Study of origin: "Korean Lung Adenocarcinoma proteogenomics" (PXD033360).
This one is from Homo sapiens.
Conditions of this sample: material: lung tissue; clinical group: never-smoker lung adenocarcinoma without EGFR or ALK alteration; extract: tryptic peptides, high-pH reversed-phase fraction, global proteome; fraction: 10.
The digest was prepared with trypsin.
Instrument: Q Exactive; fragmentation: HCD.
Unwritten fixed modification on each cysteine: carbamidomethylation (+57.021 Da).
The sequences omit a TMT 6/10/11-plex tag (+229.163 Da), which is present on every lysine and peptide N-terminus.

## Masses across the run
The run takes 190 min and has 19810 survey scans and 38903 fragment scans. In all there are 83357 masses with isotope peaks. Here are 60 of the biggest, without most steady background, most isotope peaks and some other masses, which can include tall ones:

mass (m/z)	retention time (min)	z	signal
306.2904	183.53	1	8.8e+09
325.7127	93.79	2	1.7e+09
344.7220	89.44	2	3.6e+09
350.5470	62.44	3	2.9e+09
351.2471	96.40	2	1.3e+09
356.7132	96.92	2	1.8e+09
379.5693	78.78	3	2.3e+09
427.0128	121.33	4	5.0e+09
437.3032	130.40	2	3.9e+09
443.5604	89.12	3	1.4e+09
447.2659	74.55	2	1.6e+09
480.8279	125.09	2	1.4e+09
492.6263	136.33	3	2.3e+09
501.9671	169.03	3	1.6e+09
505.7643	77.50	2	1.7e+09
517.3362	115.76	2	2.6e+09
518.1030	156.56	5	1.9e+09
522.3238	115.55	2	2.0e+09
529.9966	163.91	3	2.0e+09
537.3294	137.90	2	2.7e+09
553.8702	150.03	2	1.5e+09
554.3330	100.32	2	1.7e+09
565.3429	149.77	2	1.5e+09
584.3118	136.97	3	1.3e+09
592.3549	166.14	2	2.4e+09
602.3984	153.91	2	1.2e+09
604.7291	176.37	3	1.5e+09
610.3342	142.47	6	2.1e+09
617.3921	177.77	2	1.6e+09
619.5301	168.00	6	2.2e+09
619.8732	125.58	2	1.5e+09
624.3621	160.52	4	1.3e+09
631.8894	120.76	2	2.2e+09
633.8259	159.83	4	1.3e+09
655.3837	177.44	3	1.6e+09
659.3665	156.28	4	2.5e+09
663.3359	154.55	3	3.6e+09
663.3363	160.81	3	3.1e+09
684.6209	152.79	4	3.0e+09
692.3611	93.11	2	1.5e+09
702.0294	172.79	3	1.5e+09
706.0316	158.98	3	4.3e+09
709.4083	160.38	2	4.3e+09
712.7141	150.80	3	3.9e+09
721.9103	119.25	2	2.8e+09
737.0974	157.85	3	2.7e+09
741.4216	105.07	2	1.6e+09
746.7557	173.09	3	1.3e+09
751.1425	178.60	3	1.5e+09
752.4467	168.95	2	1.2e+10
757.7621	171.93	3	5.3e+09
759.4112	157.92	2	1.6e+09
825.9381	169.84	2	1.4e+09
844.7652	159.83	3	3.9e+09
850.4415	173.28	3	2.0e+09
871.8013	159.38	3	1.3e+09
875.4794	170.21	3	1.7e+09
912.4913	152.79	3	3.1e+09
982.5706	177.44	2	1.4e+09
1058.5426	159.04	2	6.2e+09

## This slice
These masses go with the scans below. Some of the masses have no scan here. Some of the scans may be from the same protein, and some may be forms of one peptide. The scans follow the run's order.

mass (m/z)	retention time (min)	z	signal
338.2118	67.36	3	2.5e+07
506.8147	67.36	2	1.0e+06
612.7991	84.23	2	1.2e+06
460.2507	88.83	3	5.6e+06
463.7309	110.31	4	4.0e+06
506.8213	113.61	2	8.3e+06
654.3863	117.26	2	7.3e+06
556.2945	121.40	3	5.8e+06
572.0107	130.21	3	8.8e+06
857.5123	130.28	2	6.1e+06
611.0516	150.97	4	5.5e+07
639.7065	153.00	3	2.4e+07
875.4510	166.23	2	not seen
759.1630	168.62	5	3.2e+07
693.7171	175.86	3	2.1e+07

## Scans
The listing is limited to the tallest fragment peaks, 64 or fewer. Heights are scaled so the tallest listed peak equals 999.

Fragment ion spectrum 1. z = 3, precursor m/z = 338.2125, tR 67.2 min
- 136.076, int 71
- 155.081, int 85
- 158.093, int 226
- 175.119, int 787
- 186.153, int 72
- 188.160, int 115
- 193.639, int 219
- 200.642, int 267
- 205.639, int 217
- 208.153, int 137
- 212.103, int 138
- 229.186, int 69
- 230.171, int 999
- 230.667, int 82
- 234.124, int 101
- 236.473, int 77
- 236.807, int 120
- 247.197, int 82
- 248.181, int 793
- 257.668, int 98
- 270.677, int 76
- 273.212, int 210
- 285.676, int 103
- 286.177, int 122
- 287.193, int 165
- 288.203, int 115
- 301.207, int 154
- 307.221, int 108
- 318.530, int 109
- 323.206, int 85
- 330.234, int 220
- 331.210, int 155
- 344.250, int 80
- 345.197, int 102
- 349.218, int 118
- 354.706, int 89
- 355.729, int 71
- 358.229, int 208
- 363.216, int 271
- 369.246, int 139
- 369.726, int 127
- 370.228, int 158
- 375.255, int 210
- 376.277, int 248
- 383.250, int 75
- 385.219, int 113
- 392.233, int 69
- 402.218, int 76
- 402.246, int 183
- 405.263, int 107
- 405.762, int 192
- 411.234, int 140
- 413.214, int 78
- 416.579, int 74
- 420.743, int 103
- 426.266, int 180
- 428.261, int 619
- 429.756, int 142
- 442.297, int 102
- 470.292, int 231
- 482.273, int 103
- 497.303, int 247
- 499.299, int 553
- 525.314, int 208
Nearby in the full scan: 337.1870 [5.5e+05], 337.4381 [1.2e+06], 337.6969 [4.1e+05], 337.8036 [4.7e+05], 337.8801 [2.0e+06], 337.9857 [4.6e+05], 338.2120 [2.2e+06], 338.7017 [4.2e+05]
Potential peptides:
1. GARPNIR	almost certain, 99%
Source protein: Collagen alpha-6(VI) chain (COL6A6, A6NMZ7)
Labelled peaks: whole tag at 230.171 | y1 at 175.119 | y4 at 499.299 | b5^2 at 363.216 | b3-17 at 497.303 | y1-17 at 158.093 | a2 at 330.234 | b2 at 358.229 | y3 at 402.246 | b1 at 287.193 | y2 at 288.203 | y3-17 at 385.219 | y4-17 at 482.273 | b3^2 at 257.668 | b5-17^2 at 354.706

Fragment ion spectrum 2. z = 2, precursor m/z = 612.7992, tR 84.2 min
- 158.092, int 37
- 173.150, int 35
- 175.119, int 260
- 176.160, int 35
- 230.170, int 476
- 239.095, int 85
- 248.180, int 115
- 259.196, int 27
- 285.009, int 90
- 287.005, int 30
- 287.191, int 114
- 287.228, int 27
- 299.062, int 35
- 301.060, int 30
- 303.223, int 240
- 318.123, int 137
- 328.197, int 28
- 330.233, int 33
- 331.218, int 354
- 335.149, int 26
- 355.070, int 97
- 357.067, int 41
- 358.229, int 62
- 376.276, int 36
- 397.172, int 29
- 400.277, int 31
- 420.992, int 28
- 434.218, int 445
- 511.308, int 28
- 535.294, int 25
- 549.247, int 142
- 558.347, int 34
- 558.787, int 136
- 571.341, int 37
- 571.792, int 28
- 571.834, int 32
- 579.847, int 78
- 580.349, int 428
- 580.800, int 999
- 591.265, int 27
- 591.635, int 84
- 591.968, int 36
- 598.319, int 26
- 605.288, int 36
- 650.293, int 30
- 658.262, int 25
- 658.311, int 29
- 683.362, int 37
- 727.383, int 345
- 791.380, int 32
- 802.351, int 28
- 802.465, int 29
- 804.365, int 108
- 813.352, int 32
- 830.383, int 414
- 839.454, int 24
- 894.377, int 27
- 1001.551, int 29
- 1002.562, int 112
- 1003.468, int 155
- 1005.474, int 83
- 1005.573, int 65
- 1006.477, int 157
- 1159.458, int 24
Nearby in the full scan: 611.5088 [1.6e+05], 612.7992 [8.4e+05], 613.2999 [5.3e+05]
Potential peptides:
1. TPM[+15.9949]TDVCR	almost certain, 99%
Source protein: Laminin subunit beta-1 (LAMB1, P07942)
Labelled peaks: precursor-64^2 at 580.800 | whole tag at 230.170 | y3 at 434.218 | y7-64 at 830.383 | b1 at 331.218 | b5-64 at 727.383 | y1 at 175.119 | a1 at 303.223 | y4 at 549.247 | y2-17 at 318.123 | y1-17 at 158.092 | b5 at 791.380 | a2 at 400.277 | y5 at 650.293 | b3-64 at 511.308 | y7 at 894.377 | y2 at 335.149

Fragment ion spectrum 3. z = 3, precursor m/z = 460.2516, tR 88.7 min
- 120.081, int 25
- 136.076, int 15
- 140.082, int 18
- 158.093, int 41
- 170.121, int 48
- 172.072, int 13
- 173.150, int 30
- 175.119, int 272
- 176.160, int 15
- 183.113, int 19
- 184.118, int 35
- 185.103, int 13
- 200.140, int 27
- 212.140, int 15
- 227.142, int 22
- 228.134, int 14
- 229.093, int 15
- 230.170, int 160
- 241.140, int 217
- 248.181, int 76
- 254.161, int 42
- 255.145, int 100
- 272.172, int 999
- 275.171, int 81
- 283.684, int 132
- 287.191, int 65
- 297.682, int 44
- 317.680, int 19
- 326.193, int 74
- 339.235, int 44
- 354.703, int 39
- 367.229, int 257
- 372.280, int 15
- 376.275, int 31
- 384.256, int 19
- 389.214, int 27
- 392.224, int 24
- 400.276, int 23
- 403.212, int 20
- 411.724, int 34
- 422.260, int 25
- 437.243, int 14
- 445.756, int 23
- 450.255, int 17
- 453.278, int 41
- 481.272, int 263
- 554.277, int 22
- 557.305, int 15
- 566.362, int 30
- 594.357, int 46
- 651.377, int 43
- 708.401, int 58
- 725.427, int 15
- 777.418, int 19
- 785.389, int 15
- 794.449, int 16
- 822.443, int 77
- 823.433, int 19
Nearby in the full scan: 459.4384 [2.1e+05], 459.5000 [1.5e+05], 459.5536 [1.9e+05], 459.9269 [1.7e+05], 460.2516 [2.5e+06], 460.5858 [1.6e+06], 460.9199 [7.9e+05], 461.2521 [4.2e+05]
Potential peptides:
1. HNLGGNLGDPR	almost certain, 99%
Source protein: Epithelial discoidin domain-containing receptor 1 (DDR1, Q08345)
Labelled peaks: y2 at 272.172 | y1 at 175.119 | b2 at 481.272 | b1 at 367.229 | b2^2 at 241.140 | whole tag at 230.170 | y2-17 at 255.145 | b6 at 822.443 | b4^2 at 326.193 | b5 at 708.401 | b3 at 594.357 | b3^2 at 297.682 | a1 at 339.235 | b4 at 651.377 | y2-18 at 254.161 | a2 at 453.278 | y1-17 at 158.093 | b5^2 at 354.703 | b1^2 at 184.118 | b6^2 at 411.724 | a3 at 566.362 | internal-NL-28 at 200.140 | b6-17^2 at 403.212 | b4-17^2 at 317.680 | a6 at 794.449 | y5 at 557.305 | y8 at 785.389 | internal-GGN at 229.093 | internal-NL at 228.134 | internal-GN at 172.072

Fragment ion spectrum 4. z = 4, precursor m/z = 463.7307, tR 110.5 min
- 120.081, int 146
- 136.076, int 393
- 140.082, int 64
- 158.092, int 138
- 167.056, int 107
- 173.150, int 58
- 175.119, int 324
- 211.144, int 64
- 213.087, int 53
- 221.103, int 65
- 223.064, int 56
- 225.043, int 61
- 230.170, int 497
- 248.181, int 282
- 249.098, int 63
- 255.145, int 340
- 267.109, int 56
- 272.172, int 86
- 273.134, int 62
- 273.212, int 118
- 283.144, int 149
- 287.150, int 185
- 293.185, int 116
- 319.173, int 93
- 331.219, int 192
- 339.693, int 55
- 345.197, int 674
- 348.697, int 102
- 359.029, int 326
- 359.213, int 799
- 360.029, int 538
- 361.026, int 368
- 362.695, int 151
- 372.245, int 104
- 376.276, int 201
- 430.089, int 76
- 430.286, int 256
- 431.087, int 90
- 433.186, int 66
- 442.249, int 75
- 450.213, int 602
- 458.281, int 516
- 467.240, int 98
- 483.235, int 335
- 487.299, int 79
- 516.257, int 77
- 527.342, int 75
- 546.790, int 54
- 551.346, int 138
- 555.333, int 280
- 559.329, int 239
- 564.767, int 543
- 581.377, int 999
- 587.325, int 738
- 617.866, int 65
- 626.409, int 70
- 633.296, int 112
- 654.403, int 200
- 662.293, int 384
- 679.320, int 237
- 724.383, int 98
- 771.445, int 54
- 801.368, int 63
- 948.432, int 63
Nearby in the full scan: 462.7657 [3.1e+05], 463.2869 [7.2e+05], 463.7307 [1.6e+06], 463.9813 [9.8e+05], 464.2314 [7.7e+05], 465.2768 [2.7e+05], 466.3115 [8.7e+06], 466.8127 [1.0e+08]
Potential peptides:
1. EVEHYFRPDMGSR	almost certain, 99%
Source protein: Collagen alpha-6(VI) chain (COL6A6, A6NMZ7)
Labelled peaks: b1 at 359.213 | b3 at 587.325 | y4 at 450.213 | y9^2 at 564.767 | b2 at 458.281 | whole tag at 230.170 | Y immonium at 136.076 | y6 at 662.293 | y8^2 at 483.235 | y1 at 175.119 | a2 at 430.286 | a3 at 559.329 | a1 at 331.219 | b4^2 at 362.695 | F immonium at 120.081 | y1-17 at 158.092 | y10^2 at 633.296 | b4 at 724.383 | internal-YFR at 467.240 | y3 at 319.173 | internal-FRPD at 516.257 | y4-17 at 433.186 | y7-17 at 801.368 | internal-EH-18 at 249.098 | y8-17 at 948.432 | internal-EH at 267.109 | internal-PD at 213.087

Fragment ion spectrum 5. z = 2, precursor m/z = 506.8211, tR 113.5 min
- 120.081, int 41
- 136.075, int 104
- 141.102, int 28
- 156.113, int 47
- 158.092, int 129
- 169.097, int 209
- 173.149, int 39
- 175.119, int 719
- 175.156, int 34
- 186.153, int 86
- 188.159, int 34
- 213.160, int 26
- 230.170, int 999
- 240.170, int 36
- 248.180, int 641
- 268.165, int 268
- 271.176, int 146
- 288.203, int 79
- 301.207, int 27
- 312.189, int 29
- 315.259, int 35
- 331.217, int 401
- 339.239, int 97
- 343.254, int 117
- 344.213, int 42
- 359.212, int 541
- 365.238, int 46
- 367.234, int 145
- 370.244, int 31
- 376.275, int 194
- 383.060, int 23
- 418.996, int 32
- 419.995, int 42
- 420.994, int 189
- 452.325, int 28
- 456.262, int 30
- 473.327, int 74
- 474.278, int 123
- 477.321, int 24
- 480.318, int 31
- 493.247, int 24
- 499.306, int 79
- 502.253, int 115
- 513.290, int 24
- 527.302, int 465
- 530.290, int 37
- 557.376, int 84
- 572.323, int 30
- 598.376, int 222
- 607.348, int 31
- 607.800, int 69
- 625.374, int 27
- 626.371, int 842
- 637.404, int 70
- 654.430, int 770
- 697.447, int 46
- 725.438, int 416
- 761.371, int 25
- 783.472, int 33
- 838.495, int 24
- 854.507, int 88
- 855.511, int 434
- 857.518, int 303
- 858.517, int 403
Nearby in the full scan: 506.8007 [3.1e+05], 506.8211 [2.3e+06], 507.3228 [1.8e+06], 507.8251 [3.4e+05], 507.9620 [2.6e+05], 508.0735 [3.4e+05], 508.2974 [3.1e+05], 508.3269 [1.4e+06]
Potential peptides:
1. EPAVVLR	almost certain, 99%
Source protein: Collagen alpha-6(VI) chain (COL6A6, A6NMZ7)
Labelled peaks: whole tag at 230.170 | b4 at 626.371 | y6 at 654.430 | y1 at 175.119 | b1 at 359.212 | b3 at 527.302 | b5 at 725.438 | a1 at 331.217 | internal-PAV at 268.165 | a4 at 598.376 | internal-PA at 169.097 | y2-17 at 271.176 | internal-PAVV at 367.234 | y1-17 at 158.092 | y5 at 557.376 | y2 at 288.203 | a3 at 499.306 | y6-17 at 637.404 | a5 at 697.447 | internal-PAVVL at 480.318 | y3-17 at 370.244 | b2 at 456.262 | internal-PA-28 at 141.102 | internal-VL at 213.160

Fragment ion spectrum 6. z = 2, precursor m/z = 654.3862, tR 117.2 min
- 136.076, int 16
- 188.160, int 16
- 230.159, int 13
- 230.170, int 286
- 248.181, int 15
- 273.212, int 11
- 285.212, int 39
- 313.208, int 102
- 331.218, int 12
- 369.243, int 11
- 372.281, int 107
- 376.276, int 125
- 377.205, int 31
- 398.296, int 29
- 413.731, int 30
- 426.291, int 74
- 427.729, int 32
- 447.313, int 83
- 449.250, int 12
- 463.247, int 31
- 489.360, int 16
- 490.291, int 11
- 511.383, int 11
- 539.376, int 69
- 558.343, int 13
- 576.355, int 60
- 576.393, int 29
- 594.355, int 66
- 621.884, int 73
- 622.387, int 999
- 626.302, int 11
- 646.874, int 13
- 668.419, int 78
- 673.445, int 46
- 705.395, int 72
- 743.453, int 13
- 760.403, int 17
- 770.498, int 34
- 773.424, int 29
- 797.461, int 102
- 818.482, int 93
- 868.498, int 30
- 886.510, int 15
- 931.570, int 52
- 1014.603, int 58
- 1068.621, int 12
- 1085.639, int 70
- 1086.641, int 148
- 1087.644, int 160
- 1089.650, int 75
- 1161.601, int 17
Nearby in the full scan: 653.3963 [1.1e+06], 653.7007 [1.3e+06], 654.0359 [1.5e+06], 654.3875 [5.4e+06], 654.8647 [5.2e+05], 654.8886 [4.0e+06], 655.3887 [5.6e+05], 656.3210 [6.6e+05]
Potential peptides:
1. M[+15.9949]IIEEAK	about even, 50%
2. M[+15.9949]LLEEAK	about even, 50%
Source protein: Laminin subunit beta-1 (LAMB1, P07942) (or a close relative)
Labelled peaks, assuming the first: precursor-64^2 at 622.387 | whole tag at 230.170 | y1 at 376.276 | b5-64 at 797.461 | y5 at 818.482 | y2 at 447.313 | b4-64 at 668.419 | b2-64 at 426.291 | y4 at 705.395 | b3-64 at 539.376 | y3 at 576.355 | y6 at 931.570 | b1 at 377.205 | b6-64 at 868.498 | y3-18 at 558.343 | b2 at 490.291

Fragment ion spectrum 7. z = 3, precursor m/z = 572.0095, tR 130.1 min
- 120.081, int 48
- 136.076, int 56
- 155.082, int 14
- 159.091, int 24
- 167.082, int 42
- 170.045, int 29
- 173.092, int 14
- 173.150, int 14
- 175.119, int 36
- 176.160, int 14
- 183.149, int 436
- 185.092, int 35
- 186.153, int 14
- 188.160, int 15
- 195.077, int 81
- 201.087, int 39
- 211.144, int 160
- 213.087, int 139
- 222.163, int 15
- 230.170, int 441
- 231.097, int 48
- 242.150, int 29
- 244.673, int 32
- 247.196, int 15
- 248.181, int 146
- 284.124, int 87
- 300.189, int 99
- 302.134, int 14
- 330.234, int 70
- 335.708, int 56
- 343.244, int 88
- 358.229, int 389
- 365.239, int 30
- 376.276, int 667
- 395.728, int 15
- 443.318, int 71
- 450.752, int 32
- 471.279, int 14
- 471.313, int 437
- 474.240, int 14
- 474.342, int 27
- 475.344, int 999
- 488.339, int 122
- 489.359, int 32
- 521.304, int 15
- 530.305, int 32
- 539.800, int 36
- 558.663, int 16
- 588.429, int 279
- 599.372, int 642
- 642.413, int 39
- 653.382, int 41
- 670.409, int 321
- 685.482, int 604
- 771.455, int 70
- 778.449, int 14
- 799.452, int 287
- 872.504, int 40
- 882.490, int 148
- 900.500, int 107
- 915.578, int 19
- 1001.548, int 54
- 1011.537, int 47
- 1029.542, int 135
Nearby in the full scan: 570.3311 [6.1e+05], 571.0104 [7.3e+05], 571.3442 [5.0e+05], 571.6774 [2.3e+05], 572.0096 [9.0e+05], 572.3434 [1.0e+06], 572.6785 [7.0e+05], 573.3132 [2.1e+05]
Potential peptides:
1. QLQAETEPIVK	almost certain, 99%
Source protein: Eukaryotic translation initiation factor 3 subunit E (EIF3E, P60228)
Labelled peaks: y2 at 475.344 | y1 at 376.276 | b3 at 599.372 | y4 at 685.482 | whole tag at 230.170 | b2 at 471.313 | internal-PI-28 at 183.149 | b1 at 358.229 | b4 at 670.409 | b5 at 799.452 | y3 at 588.429 | internal-PI at 211.144 | b6-18 at 882.490 | internal-ET-18 at 213.087 | b7 at 1029.542 | b6 at 900.500 | y4^2 at 343.244 | internal-AET-18 at 284.124 | a2 at 443.318 | a5 at 771.455 | a1 at 330.234 | a7 at 1001.548 | internal-ET at 231.097 | b7-18 at 1011.537 | b4-17 at 653.382 | a6 at 872.504 | a4 at 642.413 | internal-AE at 201.087 | internal-LQ at 242.150 | y6 at 915.578 | internal-AET at 302.134 | internal-AE-28 at 173.092

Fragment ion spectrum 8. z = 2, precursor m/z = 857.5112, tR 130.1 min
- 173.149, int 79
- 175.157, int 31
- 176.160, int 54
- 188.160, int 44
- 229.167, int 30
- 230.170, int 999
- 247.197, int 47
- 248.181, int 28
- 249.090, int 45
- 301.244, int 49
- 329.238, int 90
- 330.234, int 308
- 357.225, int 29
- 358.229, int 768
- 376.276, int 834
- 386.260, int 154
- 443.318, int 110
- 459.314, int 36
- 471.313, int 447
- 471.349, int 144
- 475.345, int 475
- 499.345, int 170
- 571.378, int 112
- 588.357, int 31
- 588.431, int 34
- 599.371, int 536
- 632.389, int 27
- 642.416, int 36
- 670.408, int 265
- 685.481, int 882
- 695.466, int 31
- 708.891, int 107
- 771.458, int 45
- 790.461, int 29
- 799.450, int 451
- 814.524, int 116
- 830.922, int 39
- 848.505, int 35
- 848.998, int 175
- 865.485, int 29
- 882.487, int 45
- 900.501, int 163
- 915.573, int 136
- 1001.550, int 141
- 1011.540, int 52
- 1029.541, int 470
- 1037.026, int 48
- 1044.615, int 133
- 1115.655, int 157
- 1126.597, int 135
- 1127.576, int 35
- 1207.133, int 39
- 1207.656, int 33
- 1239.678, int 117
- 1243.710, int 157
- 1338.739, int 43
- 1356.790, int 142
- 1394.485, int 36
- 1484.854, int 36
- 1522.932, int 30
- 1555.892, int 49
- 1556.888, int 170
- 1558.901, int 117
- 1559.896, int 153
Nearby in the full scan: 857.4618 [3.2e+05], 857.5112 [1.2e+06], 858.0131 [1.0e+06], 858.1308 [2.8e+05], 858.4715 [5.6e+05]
The same neutral mass as scan 7, at another charge and at about the same time. The peaks in common include that scan's b5, b6, b7, y1, y2, y3, y4 and y6.
Potential peptides:
1. QLQAETEPIVK	almost certain, 99%
Source protein: Eukaryotic translation initiation factor 3 subunit E (EIF3E, P60228)
Labelled peaks: whole tag at 230.170 | y4 at 685.481 | y1 at 376.276 | b1 at 358.229 | b3 at 599.371 | y2 at 475.345 | b7 at 1029.541 | b5 at 799.450 | b2 at 471.313 | a1 at 330.234 | b4 at 670.408 | precursor-17^2 at 848.998 | b6 at 900.501 | y9 at 1243.710 | y8 at 1115.655 | y10 at 1356.790 | a7 at 1001.550 | y6 at 915.573 | b8 at 1126.597 | y7 at 1044.615 | b9 at 1239.678 | y5 at 814.524 | a3 at 571.378 | a2 at 443.318 | b7-18 at 1011.540 | b6-18 at 882.487 | a5 at 771.458 | b10 at 1338.739 | a4 at 642.416 | precursor-18^2 at 848.505 | y3 at 588.431

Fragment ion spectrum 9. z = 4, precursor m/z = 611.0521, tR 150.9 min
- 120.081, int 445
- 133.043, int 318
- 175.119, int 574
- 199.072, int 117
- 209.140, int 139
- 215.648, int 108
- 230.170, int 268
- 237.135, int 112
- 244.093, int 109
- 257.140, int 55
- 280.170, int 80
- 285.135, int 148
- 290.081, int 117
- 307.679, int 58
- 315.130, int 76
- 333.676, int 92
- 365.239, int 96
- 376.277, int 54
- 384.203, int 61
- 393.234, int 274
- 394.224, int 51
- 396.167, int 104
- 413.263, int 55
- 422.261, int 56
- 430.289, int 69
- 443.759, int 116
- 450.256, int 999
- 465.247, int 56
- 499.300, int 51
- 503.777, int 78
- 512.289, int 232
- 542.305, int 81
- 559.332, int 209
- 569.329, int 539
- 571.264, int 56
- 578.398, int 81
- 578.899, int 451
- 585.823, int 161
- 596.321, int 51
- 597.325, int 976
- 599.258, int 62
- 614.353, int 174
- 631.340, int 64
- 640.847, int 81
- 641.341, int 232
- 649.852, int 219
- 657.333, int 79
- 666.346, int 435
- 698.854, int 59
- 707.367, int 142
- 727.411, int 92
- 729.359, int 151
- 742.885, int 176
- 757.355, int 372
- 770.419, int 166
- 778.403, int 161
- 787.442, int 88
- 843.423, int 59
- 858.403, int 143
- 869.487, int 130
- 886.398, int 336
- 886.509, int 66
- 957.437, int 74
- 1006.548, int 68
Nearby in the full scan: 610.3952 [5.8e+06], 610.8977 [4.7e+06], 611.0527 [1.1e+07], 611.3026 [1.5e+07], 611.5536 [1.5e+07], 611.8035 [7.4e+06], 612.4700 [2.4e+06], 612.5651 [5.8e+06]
Potential peptides:
1. YGFCEAADQFHVLDEVRR	almost certain, 99%
Source protein: Complement component C8 gamma chain (C8G, P07360)
Labelled peaks: b2 at 450.256 | b3 at 597.325 | y1 at 175.119 | a3 at 569.329 | F immonium at 120.081 | b4 at 757.355 | b5 at 886.398 | C(cam) immonium at 133.043 | b1 at 393.234 | whole tag at 230.170 | y8^2 at 512.289 | y10-17^2 at 641.341 | y10^2 at 649.852 | y4 at 559.332 | y12^2 at 742.885 | y6-17 at 770.419 | y13^2 at 778.403 | y9^2 at 585.823 | a4 at 729.359 | internal-FH at 285.135 | a5 at 858.403 | y11^2 at 707.367 | internal-HV-28 at 209.140 | y7-17 at 869.487 | internal-CE at 290.081 | y7^2 at 443.759 | internal-HV at 237.135 | internal-DQ at 244.093 | y3^2 at 215.648 | a1 at 365.239 | y6 at 787.442 | y10-18^2 at 640.847 | y4-17 at 542.305 | y4^2 at 280.170 | y5-17 at 657.333 | y8-17^2 at 503.777 | internal-ADQ at 315.130 | b6 at 957.437 | y3 at 430.289 | y8-17 at 1006.548 | y7 at 886.509 | internal-FHV at 384.203 | y11-17^2 at 698.854 | a2 at 422.261 | internal-HVLD at 465.247 | y3-17 at 413.263 | internal-FH-28 at 257.140 | y6^2 at 394.224

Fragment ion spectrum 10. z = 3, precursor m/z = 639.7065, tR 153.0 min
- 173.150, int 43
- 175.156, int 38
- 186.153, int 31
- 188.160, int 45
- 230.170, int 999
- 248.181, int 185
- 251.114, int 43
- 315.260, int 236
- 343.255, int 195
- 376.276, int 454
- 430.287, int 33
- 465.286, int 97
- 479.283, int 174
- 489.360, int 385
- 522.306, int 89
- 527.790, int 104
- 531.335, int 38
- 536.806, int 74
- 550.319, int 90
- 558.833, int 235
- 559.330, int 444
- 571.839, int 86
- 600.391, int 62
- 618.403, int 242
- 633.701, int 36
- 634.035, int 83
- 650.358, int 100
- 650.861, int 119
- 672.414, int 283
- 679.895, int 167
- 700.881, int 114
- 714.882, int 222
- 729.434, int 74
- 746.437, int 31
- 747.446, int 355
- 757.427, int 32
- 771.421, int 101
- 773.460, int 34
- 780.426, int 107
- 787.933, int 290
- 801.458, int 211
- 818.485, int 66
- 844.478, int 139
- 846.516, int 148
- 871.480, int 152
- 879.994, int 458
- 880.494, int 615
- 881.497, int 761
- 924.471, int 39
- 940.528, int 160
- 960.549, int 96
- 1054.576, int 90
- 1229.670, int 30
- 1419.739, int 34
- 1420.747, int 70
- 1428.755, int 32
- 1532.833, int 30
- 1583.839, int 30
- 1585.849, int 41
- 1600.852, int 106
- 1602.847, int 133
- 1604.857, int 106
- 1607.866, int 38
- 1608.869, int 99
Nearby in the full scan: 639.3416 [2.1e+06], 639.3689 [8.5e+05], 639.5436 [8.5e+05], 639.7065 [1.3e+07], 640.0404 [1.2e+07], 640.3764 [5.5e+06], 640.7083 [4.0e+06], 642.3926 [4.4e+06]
Potential peptides:
1. ISELERNVEELK	almost certain, 99%
Source protein: Laminin subunit beta-1 (LAMB1, P07942)
Labelled peaks: whole tag at 230.170 | y1 at 376.276 | b3 at 559.330 | y2 at 489.360 | y4 at 747.446 | y11^2 at 787.933 | b4 at 672.414 | y3 at 618.403 | a1 at 315.260 | y7^2 at 558.833 | b10^2 at 714.882 | b5 at 801.458 | b1 at 343.255 | b6^2 at 479.283 | y9^2 at 679.895 | b6-17 at 940.528 | y5 at 846.516 | b9^2 13C at 650.861 | b7-17^2 at 527.790 | b11^2 at 771.421 | b9^2 at 650.358 | y6 at 960.549 | y7-17^2 at 550.319 | b7-17 at 1054.576 | precursor-17^3 at 634.035 | y4-18 at 729.434 | y3-18 at 600.391 | a3 at 531.335 | precursor-18^3 at 633.701 | a5 at 773.460 | b2 at 430.287 | b10 at 1428.755

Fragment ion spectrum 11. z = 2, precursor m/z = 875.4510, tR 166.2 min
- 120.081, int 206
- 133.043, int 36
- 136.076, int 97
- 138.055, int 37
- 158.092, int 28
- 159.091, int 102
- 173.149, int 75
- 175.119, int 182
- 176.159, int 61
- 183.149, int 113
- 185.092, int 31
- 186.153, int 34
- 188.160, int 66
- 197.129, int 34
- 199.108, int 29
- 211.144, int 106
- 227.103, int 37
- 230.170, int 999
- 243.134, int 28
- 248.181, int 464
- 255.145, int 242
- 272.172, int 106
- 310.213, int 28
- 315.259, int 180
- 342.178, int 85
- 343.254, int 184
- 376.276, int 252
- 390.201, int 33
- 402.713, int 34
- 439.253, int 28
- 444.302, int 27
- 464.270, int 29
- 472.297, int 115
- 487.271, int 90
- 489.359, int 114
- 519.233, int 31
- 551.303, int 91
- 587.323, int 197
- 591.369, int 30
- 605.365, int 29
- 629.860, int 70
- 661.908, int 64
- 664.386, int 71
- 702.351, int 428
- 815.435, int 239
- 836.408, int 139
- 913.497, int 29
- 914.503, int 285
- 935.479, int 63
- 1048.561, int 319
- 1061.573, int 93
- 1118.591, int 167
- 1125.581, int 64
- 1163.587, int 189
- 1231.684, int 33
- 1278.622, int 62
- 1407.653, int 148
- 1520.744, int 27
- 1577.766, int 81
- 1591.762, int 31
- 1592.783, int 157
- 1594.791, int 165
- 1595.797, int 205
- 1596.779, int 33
Potential peptides:
1. IEDDLVFGICSPR	highly likely, 90%
Source protein: Collagen alpha-6(VI) chain (COL6A6, A6NMZ7)
Labelled peaks: whole tag at 230.170 | b4 at 702.351 | y9 at 1048.561 | b6 at 914.503 | y2-17 at 255.145 | b5 at 815.435 | F immonium at 120.081 | b3 at 587.323 | y10 at 1163.587 | b1 at 343.254 | y1 at 175.119 | a1 at 315.259 | b8 at 1118.591 | y12 at 1407.653 | y7 at 836.408 | b2 at 472.297 | y2 at 272.172 | b7 at 1061.573 | y3-17 at 342.178 | y8 at 935.479 | y11 at 1278.622 | C(cam) immonium at 133.043 | b9 at 1231.684 | y4 at 519.233 | internal-SP at 185.092 | y1-17 at 158.092 | a2 at 444.302

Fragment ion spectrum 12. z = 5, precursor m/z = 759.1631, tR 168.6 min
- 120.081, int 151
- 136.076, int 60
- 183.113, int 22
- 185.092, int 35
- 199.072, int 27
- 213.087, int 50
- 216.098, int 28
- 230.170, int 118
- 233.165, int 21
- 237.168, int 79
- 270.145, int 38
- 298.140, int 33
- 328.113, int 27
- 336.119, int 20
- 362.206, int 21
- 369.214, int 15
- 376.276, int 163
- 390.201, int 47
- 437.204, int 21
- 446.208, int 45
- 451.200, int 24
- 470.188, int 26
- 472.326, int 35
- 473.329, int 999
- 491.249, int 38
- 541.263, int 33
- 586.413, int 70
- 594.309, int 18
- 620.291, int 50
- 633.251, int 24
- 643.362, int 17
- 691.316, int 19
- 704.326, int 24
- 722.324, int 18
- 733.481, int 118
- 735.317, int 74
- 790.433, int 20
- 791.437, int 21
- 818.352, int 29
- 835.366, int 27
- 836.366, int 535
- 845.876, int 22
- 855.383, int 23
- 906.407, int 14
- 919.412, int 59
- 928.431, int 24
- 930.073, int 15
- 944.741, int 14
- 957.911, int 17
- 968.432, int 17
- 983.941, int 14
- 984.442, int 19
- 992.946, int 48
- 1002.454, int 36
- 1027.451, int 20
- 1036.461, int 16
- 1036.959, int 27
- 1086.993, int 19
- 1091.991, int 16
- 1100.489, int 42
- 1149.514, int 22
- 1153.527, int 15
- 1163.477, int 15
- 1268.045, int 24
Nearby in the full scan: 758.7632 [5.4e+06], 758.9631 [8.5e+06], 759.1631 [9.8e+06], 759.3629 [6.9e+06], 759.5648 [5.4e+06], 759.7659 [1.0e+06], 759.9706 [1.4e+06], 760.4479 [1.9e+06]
Potential peptides: no confident match

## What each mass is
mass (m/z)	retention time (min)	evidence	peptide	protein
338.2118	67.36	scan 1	GARPNIR	COL6A6
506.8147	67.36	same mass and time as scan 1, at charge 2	GARPNIR	COL6A6
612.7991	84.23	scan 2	TPM[+15.9949]TDVCR	LAMB1
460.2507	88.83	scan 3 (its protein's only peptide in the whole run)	HNLGGNLGDPR	DDR1 (rests on one peptide)
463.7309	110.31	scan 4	EVEHYFRPDMGSR	COL6A6
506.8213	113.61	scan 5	EPAVVLR	COL6A6
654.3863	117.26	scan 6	M[+15.9949]IIEEAK (I or L uncertain)	LAMB1 (or a close relative)
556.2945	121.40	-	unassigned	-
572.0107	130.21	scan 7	QLQAETEPIVK	EIF3E
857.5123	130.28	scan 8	QLQAETEPIVK	EIF3E
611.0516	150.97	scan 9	YGFCEAADQFHVLDEVRR	C8G
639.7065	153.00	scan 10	ISELERNVEELK	LAMB1
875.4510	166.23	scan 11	IEDDLVFGICSPR	COL6A6
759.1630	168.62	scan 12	unassigned	-
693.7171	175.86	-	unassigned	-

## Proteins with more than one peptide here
- Scans 1, 4, 5 and 11: 4 peptides of Collagen alpha-6(VI) chain (COL6A6, A6NMZ7). These scans cover residues 717-723, 740-746, 787-799 and 1085-1097 of its 2263 residues.
- Scans 2, 6 and 10: 3 peptides of Laminin subunit beta-1 (LAMB1, P07942). These scans cover residues 749-756, 1573-1579 and 1648-1659 of its 1786 residues. 1 of the peptides could also come from a close relative.